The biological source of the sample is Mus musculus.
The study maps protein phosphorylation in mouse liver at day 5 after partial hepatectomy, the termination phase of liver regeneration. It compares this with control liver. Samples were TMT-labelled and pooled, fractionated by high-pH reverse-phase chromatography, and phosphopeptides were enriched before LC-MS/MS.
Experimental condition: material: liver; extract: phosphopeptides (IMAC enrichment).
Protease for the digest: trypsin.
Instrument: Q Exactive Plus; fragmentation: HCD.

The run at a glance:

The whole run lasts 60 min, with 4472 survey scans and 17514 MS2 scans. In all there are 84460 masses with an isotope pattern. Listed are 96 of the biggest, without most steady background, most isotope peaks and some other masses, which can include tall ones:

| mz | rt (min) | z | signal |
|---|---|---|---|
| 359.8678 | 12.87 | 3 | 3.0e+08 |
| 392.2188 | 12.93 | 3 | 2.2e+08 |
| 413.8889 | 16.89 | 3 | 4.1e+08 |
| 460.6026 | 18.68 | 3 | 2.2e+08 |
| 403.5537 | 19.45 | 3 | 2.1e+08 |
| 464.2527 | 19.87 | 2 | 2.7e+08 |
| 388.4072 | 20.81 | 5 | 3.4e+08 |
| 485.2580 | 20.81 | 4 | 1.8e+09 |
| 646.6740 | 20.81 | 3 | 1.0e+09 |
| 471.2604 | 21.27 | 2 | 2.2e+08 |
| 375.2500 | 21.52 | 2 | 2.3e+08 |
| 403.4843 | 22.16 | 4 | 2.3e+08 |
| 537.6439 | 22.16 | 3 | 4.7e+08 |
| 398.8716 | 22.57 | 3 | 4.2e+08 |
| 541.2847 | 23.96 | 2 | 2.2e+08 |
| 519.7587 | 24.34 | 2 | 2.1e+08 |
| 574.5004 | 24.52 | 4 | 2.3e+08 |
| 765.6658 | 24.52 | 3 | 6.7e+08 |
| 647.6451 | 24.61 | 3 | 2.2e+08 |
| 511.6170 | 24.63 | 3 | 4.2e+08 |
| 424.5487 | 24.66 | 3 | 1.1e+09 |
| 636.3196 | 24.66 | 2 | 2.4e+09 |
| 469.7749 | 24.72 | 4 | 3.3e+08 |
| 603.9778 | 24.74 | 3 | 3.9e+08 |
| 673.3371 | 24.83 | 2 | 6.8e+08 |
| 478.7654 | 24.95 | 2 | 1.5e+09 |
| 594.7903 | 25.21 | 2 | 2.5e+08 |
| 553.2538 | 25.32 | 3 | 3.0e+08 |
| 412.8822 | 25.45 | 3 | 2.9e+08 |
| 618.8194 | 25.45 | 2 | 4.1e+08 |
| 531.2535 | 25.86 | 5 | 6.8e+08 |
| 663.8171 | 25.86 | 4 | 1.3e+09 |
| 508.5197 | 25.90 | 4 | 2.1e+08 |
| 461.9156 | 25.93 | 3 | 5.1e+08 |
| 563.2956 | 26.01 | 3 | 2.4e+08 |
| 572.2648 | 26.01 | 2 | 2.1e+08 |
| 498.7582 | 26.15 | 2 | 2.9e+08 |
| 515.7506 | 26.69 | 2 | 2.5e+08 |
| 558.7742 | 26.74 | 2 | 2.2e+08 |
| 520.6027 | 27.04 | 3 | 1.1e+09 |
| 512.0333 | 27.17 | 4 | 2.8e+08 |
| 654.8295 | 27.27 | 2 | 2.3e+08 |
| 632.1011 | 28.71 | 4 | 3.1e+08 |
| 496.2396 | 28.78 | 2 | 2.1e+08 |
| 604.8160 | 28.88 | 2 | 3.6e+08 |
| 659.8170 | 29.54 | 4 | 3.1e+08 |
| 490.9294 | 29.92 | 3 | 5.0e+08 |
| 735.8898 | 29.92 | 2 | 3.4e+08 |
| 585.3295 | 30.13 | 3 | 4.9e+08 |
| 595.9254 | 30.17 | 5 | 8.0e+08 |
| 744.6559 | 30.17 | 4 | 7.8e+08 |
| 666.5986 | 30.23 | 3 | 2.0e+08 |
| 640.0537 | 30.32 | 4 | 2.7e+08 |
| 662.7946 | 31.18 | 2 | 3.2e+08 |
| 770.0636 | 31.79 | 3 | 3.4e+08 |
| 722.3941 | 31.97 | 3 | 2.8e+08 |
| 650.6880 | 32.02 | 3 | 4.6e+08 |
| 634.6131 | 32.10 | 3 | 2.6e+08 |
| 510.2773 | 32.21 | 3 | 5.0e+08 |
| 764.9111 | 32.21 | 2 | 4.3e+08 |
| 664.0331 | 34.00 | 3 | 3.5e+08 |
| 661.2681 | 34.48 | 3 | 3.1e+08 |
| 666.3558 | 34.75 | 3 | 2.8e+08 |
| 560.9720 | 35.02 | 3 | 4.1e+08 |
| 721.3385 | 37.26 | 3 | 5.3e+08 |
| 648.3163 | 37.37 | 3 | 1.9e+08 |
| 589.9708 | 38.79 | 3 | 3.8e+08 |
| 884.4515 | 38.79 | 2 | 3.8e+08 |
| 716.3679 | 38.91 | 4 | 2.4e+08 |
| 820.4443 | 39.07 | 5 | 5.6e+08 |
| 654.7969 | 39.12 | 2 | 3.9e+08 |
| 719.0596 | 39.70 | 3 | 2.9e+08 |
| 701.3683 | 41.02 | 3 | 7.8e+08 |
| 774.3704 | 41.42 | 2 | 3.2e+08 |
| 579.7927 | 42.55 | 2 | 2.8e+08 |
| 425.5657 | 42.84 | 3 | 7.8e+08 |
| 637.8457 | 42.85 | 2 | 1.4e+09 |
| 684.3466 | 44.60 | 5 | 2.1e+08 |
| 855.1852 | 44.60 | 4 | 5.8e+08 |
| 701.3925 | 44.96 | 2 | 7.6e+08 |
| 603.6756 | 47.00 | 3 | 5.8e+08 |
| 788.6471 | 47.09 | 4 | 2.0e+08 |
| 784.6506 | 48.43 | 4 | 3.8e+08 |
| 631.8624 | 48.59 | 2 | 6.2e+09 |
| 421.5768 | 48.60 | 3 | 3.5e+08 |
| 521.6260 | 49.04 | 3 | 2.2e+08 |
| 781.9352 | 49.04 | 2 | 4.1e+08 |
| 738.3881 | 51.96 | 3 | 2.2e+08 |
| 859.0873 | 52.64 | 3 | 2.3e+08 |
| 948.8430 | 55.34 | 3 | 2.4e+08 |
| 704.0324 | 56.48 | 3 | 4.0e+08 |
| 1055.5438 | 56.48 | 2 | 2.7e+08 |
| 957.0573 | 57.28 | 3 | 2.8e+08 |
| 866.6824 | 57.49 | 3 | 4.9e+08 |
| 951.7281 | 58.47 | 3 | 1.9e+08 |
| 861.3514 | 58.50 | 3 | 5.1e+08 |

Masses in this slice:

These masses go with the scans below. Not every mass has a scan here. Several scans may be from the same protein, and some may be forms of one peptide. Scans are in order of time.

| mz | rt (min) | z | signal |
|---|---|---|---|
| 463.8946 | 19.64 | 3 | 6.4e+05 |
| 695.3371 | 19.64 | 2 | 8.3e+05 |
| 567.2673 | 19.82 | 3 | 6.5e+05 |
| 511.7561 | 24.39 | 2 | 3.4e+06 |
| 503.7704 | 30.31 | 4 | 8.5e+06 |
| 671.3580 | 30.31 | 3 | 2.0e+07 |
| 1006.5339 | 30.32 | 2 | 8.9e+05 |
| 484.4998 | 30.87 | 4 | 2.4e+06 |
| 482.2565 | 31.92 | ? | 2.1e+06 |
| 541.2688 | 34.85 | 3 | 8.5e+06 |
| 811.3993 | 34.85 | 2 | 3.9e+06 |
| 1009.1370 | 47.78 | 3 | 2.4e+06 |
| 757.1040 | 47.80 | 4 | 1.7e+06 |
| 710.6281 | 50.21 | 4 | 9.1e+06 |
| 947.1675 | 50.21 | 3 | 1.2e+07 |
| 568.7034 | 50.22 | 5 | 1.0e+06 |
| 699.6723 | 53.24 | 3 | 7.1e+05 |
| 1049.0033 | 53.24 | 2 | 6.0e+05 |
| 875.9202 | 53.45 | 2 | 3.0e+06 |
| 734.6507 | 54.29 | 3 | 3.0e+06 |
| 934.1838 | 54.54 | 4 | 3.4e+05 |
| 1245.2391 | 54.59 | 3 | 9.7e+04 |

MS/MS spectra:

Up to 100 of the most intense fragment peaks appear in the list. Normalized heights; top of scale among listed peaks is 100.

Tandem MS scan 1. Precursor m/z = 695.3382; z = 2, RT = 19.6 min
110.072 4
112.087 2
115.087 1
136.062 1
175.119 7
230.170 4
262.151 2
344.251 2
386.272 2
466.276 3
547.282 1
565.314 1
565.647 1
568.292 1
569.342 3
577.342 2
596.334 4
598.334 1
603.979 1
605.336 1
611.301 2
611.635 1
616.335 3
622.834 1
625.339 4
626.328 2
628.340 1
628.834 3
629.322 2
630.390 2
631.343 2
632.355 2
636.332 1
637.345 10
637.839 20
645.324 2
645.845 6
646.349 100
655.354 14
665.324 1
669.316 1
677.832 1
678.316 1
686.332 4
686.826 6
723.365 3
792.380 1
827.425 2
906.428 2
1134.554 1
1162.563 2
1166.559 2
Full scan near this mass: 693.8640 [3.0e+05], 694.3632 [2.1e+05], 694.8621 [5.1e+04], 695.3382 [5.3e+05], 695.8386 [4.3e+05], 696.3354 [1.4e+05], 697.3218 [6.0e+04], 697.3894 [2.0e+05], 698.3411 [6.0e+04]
Top hit: (+229.16)-RNS(+79.97)SSSLSSR (strong, 95%)
What each peak is: 646.35 parent-H3PO4²⁺, 175.12 y1, 686.83 parent-NH3²⁺, 686.33 parent-H2O²⁺, 230.17 cleaved tag, 723.37 y7, 262.15 y2, 386.27 b1, 112.09 imm R-NH3, 906.43 y9-H3PO4, 636.33 y6, 792.38 y8-H3PO4

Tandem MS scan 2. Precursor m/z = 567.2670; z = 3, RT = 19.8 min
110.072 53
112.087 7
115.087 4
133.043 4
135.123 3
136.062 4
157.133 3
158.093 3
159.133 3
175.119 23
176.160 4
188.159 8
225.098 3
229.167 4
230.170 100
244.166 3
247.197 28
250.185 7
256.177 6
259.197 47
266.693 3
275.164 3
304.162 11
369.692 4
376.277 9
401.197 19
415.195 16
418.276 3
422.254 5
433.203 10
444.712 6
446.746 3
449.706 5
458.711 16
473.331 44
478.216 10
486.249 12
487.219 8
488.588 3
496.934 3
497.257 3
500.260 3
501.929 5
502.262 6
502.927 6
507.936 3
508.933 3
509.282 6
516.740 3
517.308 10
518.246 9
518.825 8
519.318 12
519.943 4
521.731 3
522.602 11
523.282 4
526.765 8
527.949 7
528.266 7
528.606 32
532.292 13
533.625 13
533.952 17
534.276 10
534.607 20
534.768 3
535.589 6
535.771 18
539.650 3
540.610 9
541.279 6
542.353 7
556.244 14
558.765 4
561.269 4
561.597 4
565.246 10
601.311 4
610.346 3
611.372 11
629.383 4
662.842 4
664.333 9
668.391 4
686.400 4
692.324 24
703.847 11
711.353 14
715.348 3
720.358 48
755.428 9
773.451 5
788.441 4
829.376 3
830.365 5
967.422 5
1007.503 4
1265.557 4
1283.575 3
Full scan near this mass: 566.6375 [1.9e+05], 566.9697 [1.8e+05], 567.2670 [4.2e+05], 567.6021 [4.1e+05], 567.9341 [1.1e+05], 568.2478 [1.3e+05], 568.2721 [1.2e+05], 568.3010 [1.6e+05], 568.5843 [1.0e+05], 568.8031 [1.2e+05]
Top hit: (+229.16)-SSQC(+57.02)HSGSS(+79.97)PK(+229.16) (moderate, 75%); else (+229.16)-SSQC(+57.02)HSGS(+79.97)SPK(+229.16) (very weak, 15%); else (+229.16)-SSQC(+57.02)HS(+79.97)GSSPK(+229.16) (very weak, 10%)
What each peak is under the best match: 230.17 cleaved tag, 110.07 imm H, 473.33 y2, 692.32 b4, 534.61 parent-H3PO4³⁺, 535.77 y8-H3PO4²⁺, 415.20 b5²⁺, 458.71 b6²⁺, 532.29 b3, 565.25 b9-H3PO4²⁺, 478.22 b7-H2O²⁺, 376.28 y1, 664.33 a4, 487.22 b7²⁺, 542.35 y3-H3PO4, 449.71 b6-H2O²⁺, 629.38 y4-H3PO4, 561.27 parent-H2O³⁺, 133.04 imm C(cam), 561.60 parent-NH3³⁺, 686.40 y5-H3PO4, 829.38 b5, 521.73 b8-H2O²⁺

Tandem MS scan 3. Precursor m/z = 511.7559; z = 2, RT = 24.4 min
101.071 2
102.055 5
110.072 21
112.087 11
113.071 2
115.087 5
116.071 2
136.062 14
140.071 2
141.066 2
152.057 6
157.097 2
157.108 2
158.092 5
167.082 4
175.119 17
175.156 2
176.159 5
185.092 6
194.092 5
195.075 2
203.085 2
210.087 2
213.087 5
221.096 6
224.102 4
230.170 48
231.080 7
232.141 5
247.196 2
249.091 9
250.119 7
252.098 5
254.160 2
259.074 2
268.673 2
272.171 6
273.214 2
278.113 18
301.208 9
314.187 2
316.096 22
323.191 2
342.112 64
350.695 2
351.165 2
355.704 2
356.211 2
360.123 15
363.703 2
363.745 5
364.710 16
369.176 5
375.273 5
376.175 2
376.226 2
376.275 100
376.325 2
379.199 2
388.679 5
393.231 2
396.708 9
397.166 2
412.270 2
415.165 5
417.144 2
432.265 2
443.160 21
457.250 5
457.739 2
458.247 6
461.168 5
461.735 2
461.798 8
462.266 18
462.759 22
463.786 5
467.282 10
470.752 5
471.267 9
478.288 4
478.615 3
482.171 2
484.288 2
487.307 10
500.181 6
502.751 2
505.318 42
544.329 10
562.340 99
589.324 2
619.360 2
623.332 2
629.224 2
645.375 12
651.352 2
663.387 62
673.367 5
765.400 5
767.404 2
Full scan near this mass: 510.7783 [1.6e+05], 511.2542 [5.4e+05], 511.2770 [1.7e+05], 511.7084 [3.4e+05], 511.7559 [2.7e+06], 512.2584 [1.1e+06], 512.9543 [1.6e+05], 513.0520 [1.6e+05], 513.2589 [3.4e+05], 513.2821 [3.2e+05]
Top hit: (+42.01)-MGETGEK(+229.16) (weak, 50%); else (+42.01)-MGETEGK(+229.16) (very weak, 25%)
What each peak is under the best match: 376.28 y1, 562.34 y3, 342.11 b3-H2O, 663.39 y4, 230.17 cleaved tag, 505.32 y2, 443.16 b4-H2O, 360.12 b3, 645.38 y4-H2O, 487.31 y2-H2O, 544.33 y3-H2O, 231.08 b2, 500.18 b5-H2O, 461.17 b4, 102.06 imm E, 203.09 a2, 502.75 parent-H2O²⁺, 629.22 b6-H2O, 323.19 y4-H2O²⁺

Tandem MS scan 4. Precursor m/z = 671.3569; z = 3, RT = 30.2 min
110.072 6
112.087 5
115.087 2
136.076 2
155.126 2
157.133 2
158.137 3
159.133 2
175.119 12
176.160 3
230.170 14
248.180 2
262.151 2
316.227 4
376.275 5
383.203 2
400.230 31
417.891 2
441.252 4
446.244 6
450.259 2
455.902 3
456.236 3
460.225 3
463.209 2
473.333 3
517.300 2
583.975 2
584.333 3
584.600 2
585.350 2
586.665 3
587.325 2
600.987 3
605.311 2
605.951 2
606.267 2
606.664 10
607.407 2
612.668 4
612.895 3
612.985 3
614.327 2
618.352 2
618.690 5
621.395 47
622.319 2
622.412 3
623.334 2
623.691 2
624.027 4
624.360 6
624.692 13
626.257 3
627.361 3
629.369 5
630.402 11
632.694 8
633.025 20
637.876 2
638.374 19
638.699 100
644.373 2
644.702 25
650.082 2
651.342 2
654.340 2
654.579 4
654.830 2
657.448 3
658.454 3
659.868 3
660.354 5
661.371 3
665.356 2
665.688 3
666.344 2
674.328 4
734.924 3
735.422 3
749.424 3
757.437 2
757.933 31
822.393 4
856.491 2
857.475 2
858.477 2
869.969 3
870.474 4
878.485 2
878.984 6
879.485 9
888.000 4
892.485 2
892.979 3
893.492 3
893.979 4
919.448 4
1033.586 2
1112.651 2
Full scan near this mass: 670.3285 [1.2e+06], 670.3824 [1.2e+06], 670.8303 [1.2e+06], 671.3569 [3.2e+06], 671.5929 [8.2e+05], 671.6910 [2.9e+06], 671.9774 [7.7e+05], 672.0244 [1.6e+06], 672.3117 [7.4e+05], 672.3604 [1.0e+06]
Top hit: (+229.16)-TDK(+229.16)TEERLT(+79.97)PGAR (strong, 90%)
What each peak is: 638.70 parent-H3PO4³⁺, 757.93 b9-H3PO4²⁺, 400.23 y4, 230.17 cleaved tag, 175.12 y1, 446.24 b2, 112.09 imm R-NH3, 441.25 y8-H3PO4²⁺, 735.42 y11-H3PO4²⁺ isotope, 659.87 b7²⁺, 665.69 parent-NH3³⁺, 734.92 y11-H3PO4²⁺, 665.36 parent-H2O³⁺, 1033.59 b5, 383.20 y4-NH3, 517.30 b5²⁺

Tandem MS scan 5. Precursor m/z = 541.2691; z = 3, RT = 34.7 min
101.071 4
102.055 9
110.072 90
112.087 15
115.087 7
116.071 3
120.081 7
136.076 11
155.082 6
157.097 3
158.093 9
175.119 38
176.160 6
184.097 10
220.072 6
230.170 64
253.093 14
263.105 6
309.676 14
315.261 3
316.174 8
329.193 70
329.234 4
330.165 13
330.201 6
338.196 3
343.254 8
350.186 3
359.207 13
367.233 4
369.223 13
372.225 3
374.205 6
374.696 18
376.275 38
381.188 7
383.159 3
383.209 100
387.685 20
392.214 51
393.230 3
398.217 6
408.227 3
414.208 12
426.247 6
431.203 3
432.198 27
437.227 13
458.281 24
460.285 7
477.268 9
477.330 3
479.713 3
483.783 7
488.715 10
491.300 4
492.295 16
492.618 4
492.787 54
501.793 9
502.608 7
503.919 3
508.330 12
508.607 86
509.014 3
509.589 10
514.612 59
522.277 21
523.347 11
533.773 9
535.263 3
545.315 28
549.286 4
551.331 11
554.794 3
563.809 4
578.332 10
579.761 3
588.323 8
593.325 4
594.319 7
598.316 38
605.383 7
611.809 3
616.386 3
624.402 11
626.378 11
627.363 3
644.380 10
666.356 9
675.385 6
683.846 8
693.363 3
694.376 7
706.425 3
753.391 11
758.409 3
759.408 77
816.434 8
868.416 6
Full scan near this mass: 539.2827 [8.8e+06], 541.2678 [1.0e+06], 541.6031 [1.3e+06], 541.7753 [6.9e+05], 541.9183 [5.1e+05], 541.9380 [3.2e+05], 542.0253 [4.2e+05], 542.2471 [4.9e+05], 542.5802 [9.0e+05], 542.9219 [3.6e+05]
Top hit: (+229.16)-LDSVDGPGRS(+79.97)PGR (very strong, 99%)
What each peak is: 383.21 y8-H3PO4²⁺, 508.61 parent-H3PO4³⁺, 759.41 b5, 329.19 y3, 230.17 cleaved tag, 598.32 b10-H3PO4²⁺, 175.12 y1, 545.32 b3, 432.20 y8²⁺, 458.28 b2, 112.09 imm R-NH3, 626.38 b4-H2O, 644.38 b4, 158.09 y1-NH3, 533.77 y11-H3PO4²⁺, 816.43 b6, 343.25 b1, 398.22 y4-H3PO4, 563.81 b9²⁺, 616.39 a4, 554.79 b9-H2O²⁺, 315.26 a1, 535.26 parent-H2O³⁺

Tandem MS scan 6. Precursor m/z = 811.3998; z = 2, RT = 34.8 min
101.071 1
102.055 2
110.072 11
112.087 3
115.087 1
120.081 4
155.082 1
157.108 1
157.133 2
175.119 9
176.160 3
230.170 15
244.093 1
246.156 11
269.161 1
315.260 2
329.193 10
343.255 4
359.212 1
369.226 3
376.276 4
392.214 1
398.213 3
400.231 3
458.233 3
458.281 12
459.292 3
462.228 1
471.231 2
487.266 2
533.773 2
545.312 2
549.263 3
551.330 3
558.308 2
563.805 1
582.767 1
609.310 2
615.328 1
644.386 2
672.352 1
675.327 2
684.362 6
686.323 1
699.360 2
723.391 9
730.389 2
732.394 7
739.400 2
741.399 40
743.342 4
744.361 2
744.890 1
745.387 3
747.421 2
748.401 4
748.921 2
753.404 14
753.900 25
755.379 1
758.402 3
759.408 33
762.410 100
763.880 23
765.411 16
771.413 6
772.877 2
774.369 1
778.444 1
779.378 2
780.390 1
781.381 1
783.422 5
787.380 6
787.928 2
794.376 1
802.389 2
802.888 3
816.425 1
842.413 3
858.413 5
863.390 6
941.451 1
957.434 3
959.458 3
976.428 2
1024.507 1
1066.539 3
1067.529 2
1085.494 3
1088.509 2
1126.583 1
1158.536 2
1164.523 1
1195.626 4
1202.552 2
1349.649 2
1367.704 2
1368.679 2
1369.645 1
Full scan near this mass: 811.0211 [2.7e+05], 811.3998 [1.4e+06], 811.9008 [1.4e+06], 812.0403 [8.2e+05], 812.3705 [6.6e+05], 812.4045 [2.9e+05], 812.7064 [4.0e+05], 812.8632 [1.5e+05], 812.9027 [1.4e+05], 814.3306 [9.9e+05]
The same neutral mass as scan 5, in a different charge state and at about the same time. The peaks in common include that scan's b2, b3, b4, b5, b6, b9²⁺, y1 and y3.
Top hit: (+229.16)-LDSVDGPGRS(+79.97)PGR (very strong, 99%)
What each peak is: 762.41 parent-H3PO4²⁺, 741.40 b5-H2O, 759.41 b5, 765.41 y8-H3PO4, 230.17 cleaved tag, 458.28 b2, 329.19 y3, 175.12 y1, 863.39 y8, 1195.63 b10-H3PO4, 343.26 b1, 1066.54 y11-H3PO4, 802.89 parent-NH3²⁺, 112.09 imm R-NH3, 398.21 y4-H3PO4, 802.39 parent-H2O²⁺, 545.31 b3, 533.77 y11-H3PO4²⁺, 315.26 a1, 644.39 b4, 157.11 y1-H2O, 1164.52 y11, 155.08 internal-GP, 582.77 y11²⁺, 816.43 b6, 563.81 b9²⁺
Further peaks fit a co-eluting peptide: (+229.16)-EQAGGDATENFEDVGHSTDAR (3+, m/z 812.37): 246.16 y2, 462.23 y4, 549.26 y5, 558.31 b3, 615.33 b4, 672.35 b5, 686.32 y6, 743.34 y7, 787.38 b6, 842.41 y8, 858.41 b7, 957.43 y9, 959.46 b8, 1088.51 b9, 1202.55 b10

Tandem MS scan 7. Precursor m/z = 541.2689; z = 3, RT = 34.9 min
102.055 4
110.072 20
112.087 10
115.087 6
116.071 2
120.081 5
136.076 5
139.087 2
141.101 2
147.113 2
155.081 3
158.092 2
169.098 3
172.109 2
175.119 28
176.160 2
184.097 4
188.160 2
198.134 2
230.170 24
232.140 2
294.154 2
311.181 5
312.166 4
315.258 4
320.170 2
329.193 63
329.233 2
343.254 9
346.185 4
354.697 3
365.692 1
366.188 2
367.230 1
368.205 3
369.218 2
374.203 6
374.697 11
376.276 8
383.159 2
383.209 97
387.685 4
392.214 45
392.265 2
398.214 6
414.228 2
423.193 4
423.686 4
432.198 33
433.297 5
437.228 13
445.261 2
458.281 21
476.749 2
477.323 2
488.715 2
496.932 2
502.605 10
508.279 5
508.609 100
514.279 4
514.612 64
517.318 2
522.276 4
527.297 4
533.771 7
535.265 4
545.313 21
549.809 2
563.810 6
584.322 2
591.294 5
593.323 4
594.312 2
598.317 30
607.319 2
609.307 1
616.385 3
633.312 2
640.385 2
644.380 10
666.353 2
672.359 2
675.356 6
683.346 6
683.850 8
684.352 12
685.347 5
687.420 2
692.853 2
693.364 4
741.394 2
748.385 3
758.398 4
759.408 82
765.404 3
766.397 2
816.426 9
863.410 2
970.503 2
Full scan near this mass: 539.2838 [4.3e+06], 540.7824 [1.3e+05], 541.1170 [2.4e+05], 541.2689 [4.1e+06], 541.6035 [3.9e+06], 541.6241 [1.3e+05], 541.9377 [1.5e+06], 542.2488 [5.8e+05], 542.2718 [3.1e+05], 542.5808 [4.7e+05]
Same neutral mass as scan 6, in a different charge state and at about the same time. The peaks in common include scan 6's b2, b3, b4, b5, b6, b9²⁺, y1 and y3.
Top hit: (+229.16)-LDSVDGPGRS(+79.97)PGR (very strong, 99%)
What each peak is: 508.61 parent-H3PO4³⁺, 383.21 y8-H3PO4²⁺, 759.41 b5, 329.19 y3, 432.20 y8²⁺, 598.32 b10-H3PO4²⁺, 175.12 y1, 230.17 cleaved tag, 545.31 b3, 458.28 b2, 644.38 b4, 112.09 imm R-NH3, 816.43 b6, 343.25 b1, 533.77 y11-H3PO4²⁺, 563.81 b9²⁺, 675.36 b12-H3PO4²⁺, 398.21 y4-H3PO4, 311.18 y3-H2O, 423.19 y8-H2O²⁺, 535.27 parent-H2O³⁺, 315.26 a1, 423.69 y8-NH3²⁺, 527.30 b3-H2O, 312.17 y3-NH3, 616.39 a4, 354.70 y7-H3PO4²⁺, 368.21 internal-GPGR, 155.08 internal-GP, 765.40 y8-H3PO4, 232.14 y2, 741.39 b5-H2O, 970.50 b8, 158.09 y1-NH3, 517.32 a3

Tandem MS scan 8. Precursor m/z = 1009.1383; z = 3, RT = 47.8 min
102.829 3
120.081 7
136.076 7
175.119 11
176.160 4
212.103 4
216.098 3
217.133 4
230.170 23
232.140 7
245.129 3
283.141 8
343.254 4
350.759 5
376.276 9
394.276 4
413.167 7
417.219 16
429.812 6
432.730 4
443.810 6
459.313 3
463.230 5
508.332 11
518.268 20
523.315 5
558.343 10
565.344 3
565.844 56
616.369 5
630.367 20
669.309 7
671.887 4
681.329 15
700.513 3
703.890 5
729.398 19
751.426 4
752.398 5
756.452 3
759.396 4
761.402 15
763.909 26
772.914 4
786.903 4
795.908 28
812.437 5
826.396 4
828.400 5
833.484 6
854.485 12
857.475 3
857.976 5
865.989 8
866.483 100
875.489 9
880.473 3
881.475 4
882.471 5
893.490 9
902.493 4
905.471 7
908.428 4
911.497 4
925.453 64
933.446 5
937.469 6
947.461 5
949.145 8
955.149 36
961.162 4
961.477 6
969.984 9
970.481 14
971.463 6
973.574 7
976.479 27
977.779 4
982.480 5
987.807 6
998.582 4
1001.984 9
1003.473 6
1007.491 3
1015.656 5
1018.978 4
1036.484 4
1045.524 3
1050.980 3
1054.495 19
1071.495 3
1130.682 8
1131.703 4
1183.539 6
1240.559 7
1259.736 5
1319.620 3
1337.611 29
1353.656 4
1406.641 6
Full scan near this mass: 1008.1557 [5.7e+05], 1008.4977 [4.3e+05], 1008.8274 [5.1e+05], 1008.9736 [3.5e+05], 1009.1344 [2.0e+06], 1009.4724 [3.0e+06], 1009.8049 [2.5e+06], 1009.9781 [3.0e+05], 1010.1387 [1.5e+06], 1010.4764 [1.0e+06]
Top hit: (+229.16)-LK(+229.16)SVEDEM(+15.99)DS(+79.97)PGEEPFYTGQGR (very strong, 99%)
What each peak is: 925.45 y8, 565.84 b6²⁺, 1337.61 y12, 795.91 b10-H3PO4²⁺, 976.48 parent-H3PO4³⁺, 230.17 cleaved tag, 630.37 b7²⁺, 518.27 y5, 1054.50 y9, 417.22 y4, 761.40 b9²⁺, 681.33 y6, 175.12 y1, 508.33 b5²⁺, 1001.98 b14-H3PO4²⁺, 1130.68 b6, 232.14 y2, 1240.56 y11, 669.31 y12²⁺, 120.08 imm F, 136.08 imm Y, 413.17 internal-PGEE, 1406.64 y13-H3PO4, 1183.54 y10, 937.47 b13-H3PO4²⁺, 443.81 b4²⁺, 987.81 parent-CH4SO³⁺, 1259.74 b7, 350.76 b2²⁺, 752.40 b9-H2O²⁺, 703.89 b8²⁺, 828.40 y7, 463.23 y8²⁺, 1015.66 b5, 343.25 b1, 1036.48 y9-H2O, 217.13 internal-PF-CO, 394.28 b3²⁺, 908.43 y8-NH3, 700.51 b2, 245.13 internal-PF, 1050.98 b14²⁺

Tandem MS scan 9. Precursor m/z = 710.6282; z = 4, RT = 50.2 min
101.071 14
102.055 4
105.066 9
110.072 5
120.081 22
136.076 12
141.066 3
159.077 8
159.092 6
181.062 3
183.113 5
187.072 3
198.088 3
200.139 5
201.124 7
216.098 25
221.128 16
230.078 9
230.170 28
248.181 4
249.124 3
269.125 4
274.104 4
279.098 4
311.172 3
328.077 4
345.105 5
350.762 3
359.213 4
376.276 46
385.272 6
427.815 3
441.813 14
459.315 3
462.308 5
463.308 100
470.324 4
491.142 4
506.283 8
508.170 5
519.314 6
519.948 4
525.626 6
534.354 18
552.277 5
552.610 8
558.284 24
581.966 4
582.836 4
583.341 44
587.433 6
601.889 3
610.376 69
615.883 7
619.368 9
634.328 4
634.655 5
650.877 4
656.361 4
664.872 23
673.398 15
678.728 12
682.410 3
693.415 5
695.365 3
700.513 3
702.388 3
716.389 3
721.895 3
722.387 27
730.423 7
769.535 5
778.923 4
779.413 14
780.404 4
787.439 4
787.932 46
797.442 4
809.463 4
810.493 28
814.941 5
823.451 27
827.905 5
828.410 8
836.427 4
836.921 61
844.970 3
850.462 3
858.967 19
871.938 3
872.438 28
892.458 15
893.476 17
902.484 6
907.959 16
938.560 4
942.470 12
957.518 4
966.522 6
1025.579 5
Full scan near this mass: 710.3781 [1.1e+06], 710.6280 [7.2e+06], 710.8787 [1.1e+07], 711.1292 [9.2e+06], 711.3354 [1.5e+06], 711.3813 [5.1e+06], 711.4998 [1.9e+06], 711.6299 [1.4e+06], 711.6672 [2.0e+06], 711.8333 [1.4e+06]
Top hit: (+229.16)-K(+229.16)LS(+79.97)IGQYDNDAASQVTFSK(+229.16) (very strong, 99%)
What each peak is: 463.31 y2, 610.38 y3, 836.92 b10²⁺, 376.28 y1, 787.93 b10-H3PO4²⁺, 583.34 b6²⁺, 872.44 b11²⁺, 230.17 cleaved tag, 810.49 y5, 722.39 b8²⁺, 823.45 b11-H3PO4²⁺, 216.10 internal-SQ, 664.87 b7²⁺, 120.08 imm F, 858.97 b12-H3PO4²⁺, 534.35 b6-H3PO4²⁺, 907.96 b12²⁺, 221.13 internal-TF-CO, 673.40 b8-H3PO4²⁺, 779.41 b9²⁺, 441.81 b4-H3PO4²⁺, 101.07 imm Q, 942.47 b13-H2O²⁺, 136.08 imm Y, 230.08 internal-DN, 828.41 b10-NH3²⁺, 159.08 internal-AS, 615.88 b7-H3PO4²⁺, 201.12 internal-VT, 730.42 b9-H3PO4²⁺, 519.31 b5²⁺, 902.48 b13-H3PO4²⁺, 385.27 b3-H3PO4²⁺, 966.52 b14-H3PO4²⁺, 587.43 b1, 345.11 internal-DND, 508.17 internal-YDND, 183.11 internal-VT-H2O, 693.42 y4-H2O, 769.54 b3-H3PO4, 1025.58 y7, 470.32 b5-H3PO4²⁺, 656.36 b7-NH3²⁺, 938.56 y6, 279.10 internal-YD, 700.51 b2, 249.12 internal-TF, 198.09 internal-SQ-H2O, 350.76 b2²⁺, 187.07 internal-DA, 141.07 internal-AS-H2O

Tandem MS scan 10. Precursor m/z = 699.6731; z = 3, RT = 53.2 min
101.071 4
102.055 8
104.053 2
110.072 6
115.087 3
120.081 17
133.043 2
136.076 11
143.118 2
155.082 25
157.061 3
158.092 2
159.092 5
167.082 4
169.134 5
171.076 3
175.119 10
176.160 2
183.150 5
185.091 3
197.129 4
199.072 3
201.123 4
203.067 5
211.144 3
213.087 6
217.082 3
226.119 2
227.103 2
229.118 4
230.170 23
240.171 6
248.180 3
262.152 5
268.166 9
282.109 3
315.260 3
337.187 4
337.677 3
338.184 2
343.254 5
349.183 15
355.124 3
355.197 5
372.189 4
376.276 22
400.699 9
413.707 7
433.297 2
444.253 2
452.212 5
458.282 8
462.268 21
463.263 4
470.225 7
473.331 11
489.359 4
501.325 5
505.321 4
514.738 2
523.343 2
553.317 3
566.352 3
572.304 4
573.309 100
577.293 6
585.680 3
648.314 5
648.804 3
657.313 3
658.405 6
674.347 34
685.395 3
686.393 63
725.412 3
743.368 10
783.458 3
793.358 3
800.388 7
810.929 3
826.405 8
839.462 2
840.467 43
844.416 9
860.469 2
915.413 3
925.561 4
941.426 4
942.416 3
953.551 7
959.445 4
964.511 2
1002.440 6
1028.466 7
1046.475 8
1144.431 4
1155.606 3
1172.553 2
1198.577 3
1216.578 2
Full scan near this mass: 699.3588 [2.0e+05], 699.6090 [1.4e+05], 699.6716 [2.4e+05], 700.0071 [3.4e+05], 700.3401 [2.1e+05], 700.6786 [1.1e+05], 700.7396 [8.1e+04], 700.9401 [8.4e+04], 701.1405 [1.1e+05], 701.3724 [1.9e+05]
Top hit: (+229.16)-IDDIPGLSDTS(+79.97)PDLSSR (very strong, 98%)
What each peak is: 573.31 b3, 686.39 b4, 840.47 b6, 674.35 y6, 155.08 internal-PG, 230.17 cleaved tag, 462.27 y4, 349.18 y3, 743.37 y7-H3PO4, 175.12 y1, 844.42 y8-H3PO4, 268.17 internal-IPG, 458.28 b2, 1046.48 y10-H3PO4, 470.23 internal-PGLSD, 953.55 b7, 213.09 internal-PD, 577.29 y5, 203.07 internal-SD, 262.15 y2, 343.25 b1, 183.15 internal-IP-CO, 355.20 internal-PGLS, 372.19 y7-H3PO4²⁺, 925.56 a7, 959.45 y9-H3PO4, 229.12 internal-DI, 201.12 internal-LS, 1155.61 b9, 337.68 y6²⁺, 185.09 internal-PD-CO, 211.14 internal-IP, 217.08 internal-DT, 199.07 internal-DT-H2O, 315.26 a1, 158.09 y1-NH3, 444.25 y4-H2O, 1216.58 y12-H3PO4

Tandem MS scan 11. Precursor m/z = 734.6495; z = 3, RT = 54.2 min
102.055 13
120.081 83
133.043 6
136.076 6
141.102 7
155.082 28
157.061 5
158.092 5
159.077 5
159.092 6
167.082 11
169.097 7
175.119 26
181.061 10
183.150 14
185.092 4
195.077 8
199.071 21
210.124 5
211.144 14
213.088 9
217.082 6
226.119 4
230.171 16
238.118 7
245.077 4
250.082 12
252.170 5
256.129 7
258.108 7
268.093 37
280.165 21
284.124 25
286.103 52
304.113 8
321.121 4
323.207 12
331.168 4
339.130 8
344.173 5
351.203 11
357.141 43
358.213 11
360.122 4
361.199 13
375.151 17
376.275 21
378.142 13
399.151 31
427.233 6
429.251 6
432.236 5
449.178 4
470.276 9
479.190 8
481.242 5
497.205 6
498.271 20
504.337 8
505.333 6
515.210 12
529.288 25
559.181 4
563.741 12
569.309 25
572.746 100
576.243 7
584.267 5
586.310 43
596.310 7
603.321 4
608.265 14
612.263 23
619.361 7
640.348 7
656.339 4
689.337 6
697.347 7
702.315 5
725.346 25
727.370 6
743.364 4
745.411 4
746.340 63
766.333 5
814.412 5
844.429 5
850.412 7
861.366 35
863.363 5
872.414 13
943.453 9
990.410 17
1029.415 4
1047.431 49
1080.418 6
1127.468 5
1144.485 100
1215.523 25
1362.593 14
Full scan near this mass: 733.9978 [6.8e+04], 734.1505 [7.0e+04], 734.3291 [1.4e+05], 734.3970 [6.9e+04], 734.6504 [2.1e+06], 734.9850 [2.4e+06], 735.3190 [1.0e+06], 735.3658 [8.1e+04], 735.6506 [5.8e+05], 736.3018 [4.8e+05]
Top hit: no reliable match

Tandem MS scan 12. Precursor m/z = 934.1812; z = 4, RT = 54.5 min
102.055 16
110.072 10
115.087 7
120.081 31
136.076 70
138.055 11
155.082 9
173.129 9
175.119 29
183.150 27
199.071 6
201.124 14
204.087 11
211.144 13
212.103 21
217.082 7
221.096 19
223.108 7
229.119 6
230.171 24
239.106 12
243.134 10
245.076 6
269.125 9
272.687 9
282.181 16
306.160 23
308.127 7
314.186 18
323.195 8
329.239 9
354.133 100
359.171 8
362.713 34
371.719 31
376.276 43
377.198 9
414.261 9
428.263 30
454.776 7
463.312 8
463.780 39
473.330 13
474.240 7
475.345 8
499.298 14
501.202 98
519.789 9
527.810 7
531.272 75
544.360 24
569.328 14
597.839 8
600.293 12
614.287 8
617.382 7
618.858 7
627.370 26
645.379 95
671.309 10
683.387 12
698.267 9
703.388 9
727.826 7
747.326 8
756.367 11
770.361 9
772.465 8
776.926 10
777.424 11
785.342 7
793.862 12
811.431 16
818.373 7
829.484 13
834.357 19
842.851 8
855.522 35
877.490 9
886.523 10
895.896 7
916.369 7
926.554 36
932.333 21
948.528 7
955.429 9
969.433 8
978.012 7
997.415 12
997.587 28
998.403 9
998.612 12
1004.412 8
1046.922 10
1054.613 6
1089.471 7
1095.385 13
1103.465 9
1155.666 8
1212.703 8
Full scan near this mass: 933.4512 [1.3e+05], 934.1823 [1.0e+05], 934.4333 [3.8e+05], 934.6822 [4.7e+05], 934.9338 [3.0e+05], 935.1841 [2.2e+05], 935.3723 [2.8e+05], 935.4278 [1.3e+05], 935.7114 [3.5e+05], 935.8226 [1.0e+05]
Top hit: (+229.16)-VSQTPIAAGTGPNFSLSDLESSSYYSM(+15.99)S(+79.97)PGAMR (very strong, 99%)
What each peak is: 501.20 internal-SSYY, 645.38 b4, 531.27 y5, 136.08 imm Y, 926.55 b7, 855.52 b6, 120.08 imm F, 175.12 y1, 997.59 b8, 627.37 b4-H2O, 230.17 cleaved tag, 306.16 y2, 932.33 y8, 834.36 y8-H3PO4, 102.06 imm E, 282.18 internal-PIA, 600.29 y6-H3PO4, 997.42 y9-H3PO4, 329.24 b1, 269.13 internal-GPN, 698.27 y6, 377.20 y3, 359.17 internal-PNF, 1155.67 b10, 747.33 y7-H3PO4, 617.38 a4, 1054.61 b9

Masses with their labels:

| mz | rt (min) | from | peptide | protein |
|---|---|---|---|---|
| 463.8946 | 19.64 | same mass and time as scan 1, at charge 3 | (+229.16)-RNS(+79.97)SSSLSSR | Dlc1 |
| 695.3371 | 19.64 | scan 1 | (+229.16)-RNS(+79.97)SSSLSSR | Dlc1 |
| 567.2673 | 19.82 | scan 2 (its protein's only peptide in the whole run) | (+229.16)-SSQC(+57.02)HSGSS(+79.97)PK(+229.16) (site uncertain) | Nkrf (rests on one peptide) |
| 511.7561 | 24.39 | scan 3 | (+42.01)-MGETGEK(+229.16) (only a guess) | - |
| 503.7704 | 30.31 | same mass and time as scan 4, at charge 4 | (+229.16)-TDK(+229.16)TEERLT(+79.97)PGAR | Tns3 |
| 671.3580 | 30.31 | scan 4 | (+229.16)-TDK(+229.16)TEERLT(+79.97)PGAR | Tns3 |
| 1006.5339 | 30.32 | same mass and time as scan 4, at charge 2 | (+229.16)-TDK(+229.16)TEERLT(+79.97)PGAR | Tns3 |
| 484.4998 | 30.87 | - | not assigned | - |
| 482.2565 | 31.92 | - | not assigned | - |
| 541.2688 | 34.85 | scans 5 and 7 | (+229.16)-LDSVDGPGRS(+79.97)PGR | Tns3 |
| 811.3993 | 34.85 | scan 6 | (+229.16)-LDSVDGPGRS(+79.97)PGR | Tns3 |
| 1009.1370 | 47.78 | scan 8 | (+229.16)-LK(+229.16)SVEDEM(+15.99)DS(+79.97)PGEEPFYTGQGR | Nfia |
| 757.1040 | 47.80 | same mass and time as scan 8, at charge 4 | (+229.16)-LK(+229.16)SVEDEM(+15.99)DS(+79.97)PGEEPFYTGQGR | Nfia |
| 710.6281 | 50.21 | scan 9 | (+229.16)-K(+229.16)LS(+79.97)IGQYDNDAASQVTFSK(+229.16) | Tns3 |
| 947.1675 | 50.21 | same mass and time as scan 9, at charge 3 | (+229.16)-K(+229.16)LS(+79.97)IGQYDNDAASQVTFSK(+229.16) | Tns3 |
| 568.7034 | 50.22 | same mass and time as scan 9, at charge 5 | (+229.16)-K(+229.16)LS(+79.97)IGQYDNDAASQVTFSK(+229.16) | Tns3 |
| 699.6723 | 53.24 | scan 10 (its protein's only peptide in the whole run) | (+229.16)-IDDIPGLSDTS(+79.97)PDLSSR | Slc12a6 (rests on one peptide) |
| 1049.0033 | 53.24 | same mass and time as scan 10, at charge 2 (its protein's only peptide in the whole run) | (+229.16)-IDDIPGLSDTS(+79.97)PDLSSR | Slc12a6 (rests on one peptide) |
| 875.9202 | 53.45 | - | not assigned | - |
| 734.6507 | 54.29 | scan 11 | not assigned | - |
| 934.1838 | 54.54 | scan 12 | (+229.16)-VSQTPIAAGTGPNFSLSDLESSSYYSM(+15.99)S(+79.97)PGAMR | Nfia |
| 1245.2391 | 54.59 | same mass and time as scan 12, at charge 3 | (+229.16)-VSQTPIAAGTGPNFSLSDLESSSYYSM(+15.99)S(+79.97)PGAMR | Nfia |

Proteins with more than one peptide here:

- Scans 4, 5, 6, 7 and 9: 3 peptides of Tensin-3 (Tns3, Q5SSZ5). These scans cover residues 402-414, 743-755 and 767-785 of its 1440 residues.
- Scans 8 and 12: 2 peptides of Nuclear factor 1 A-type (Nfia, Q02780). These scans cover residues 254-286 and 301-322 of its 532 residues.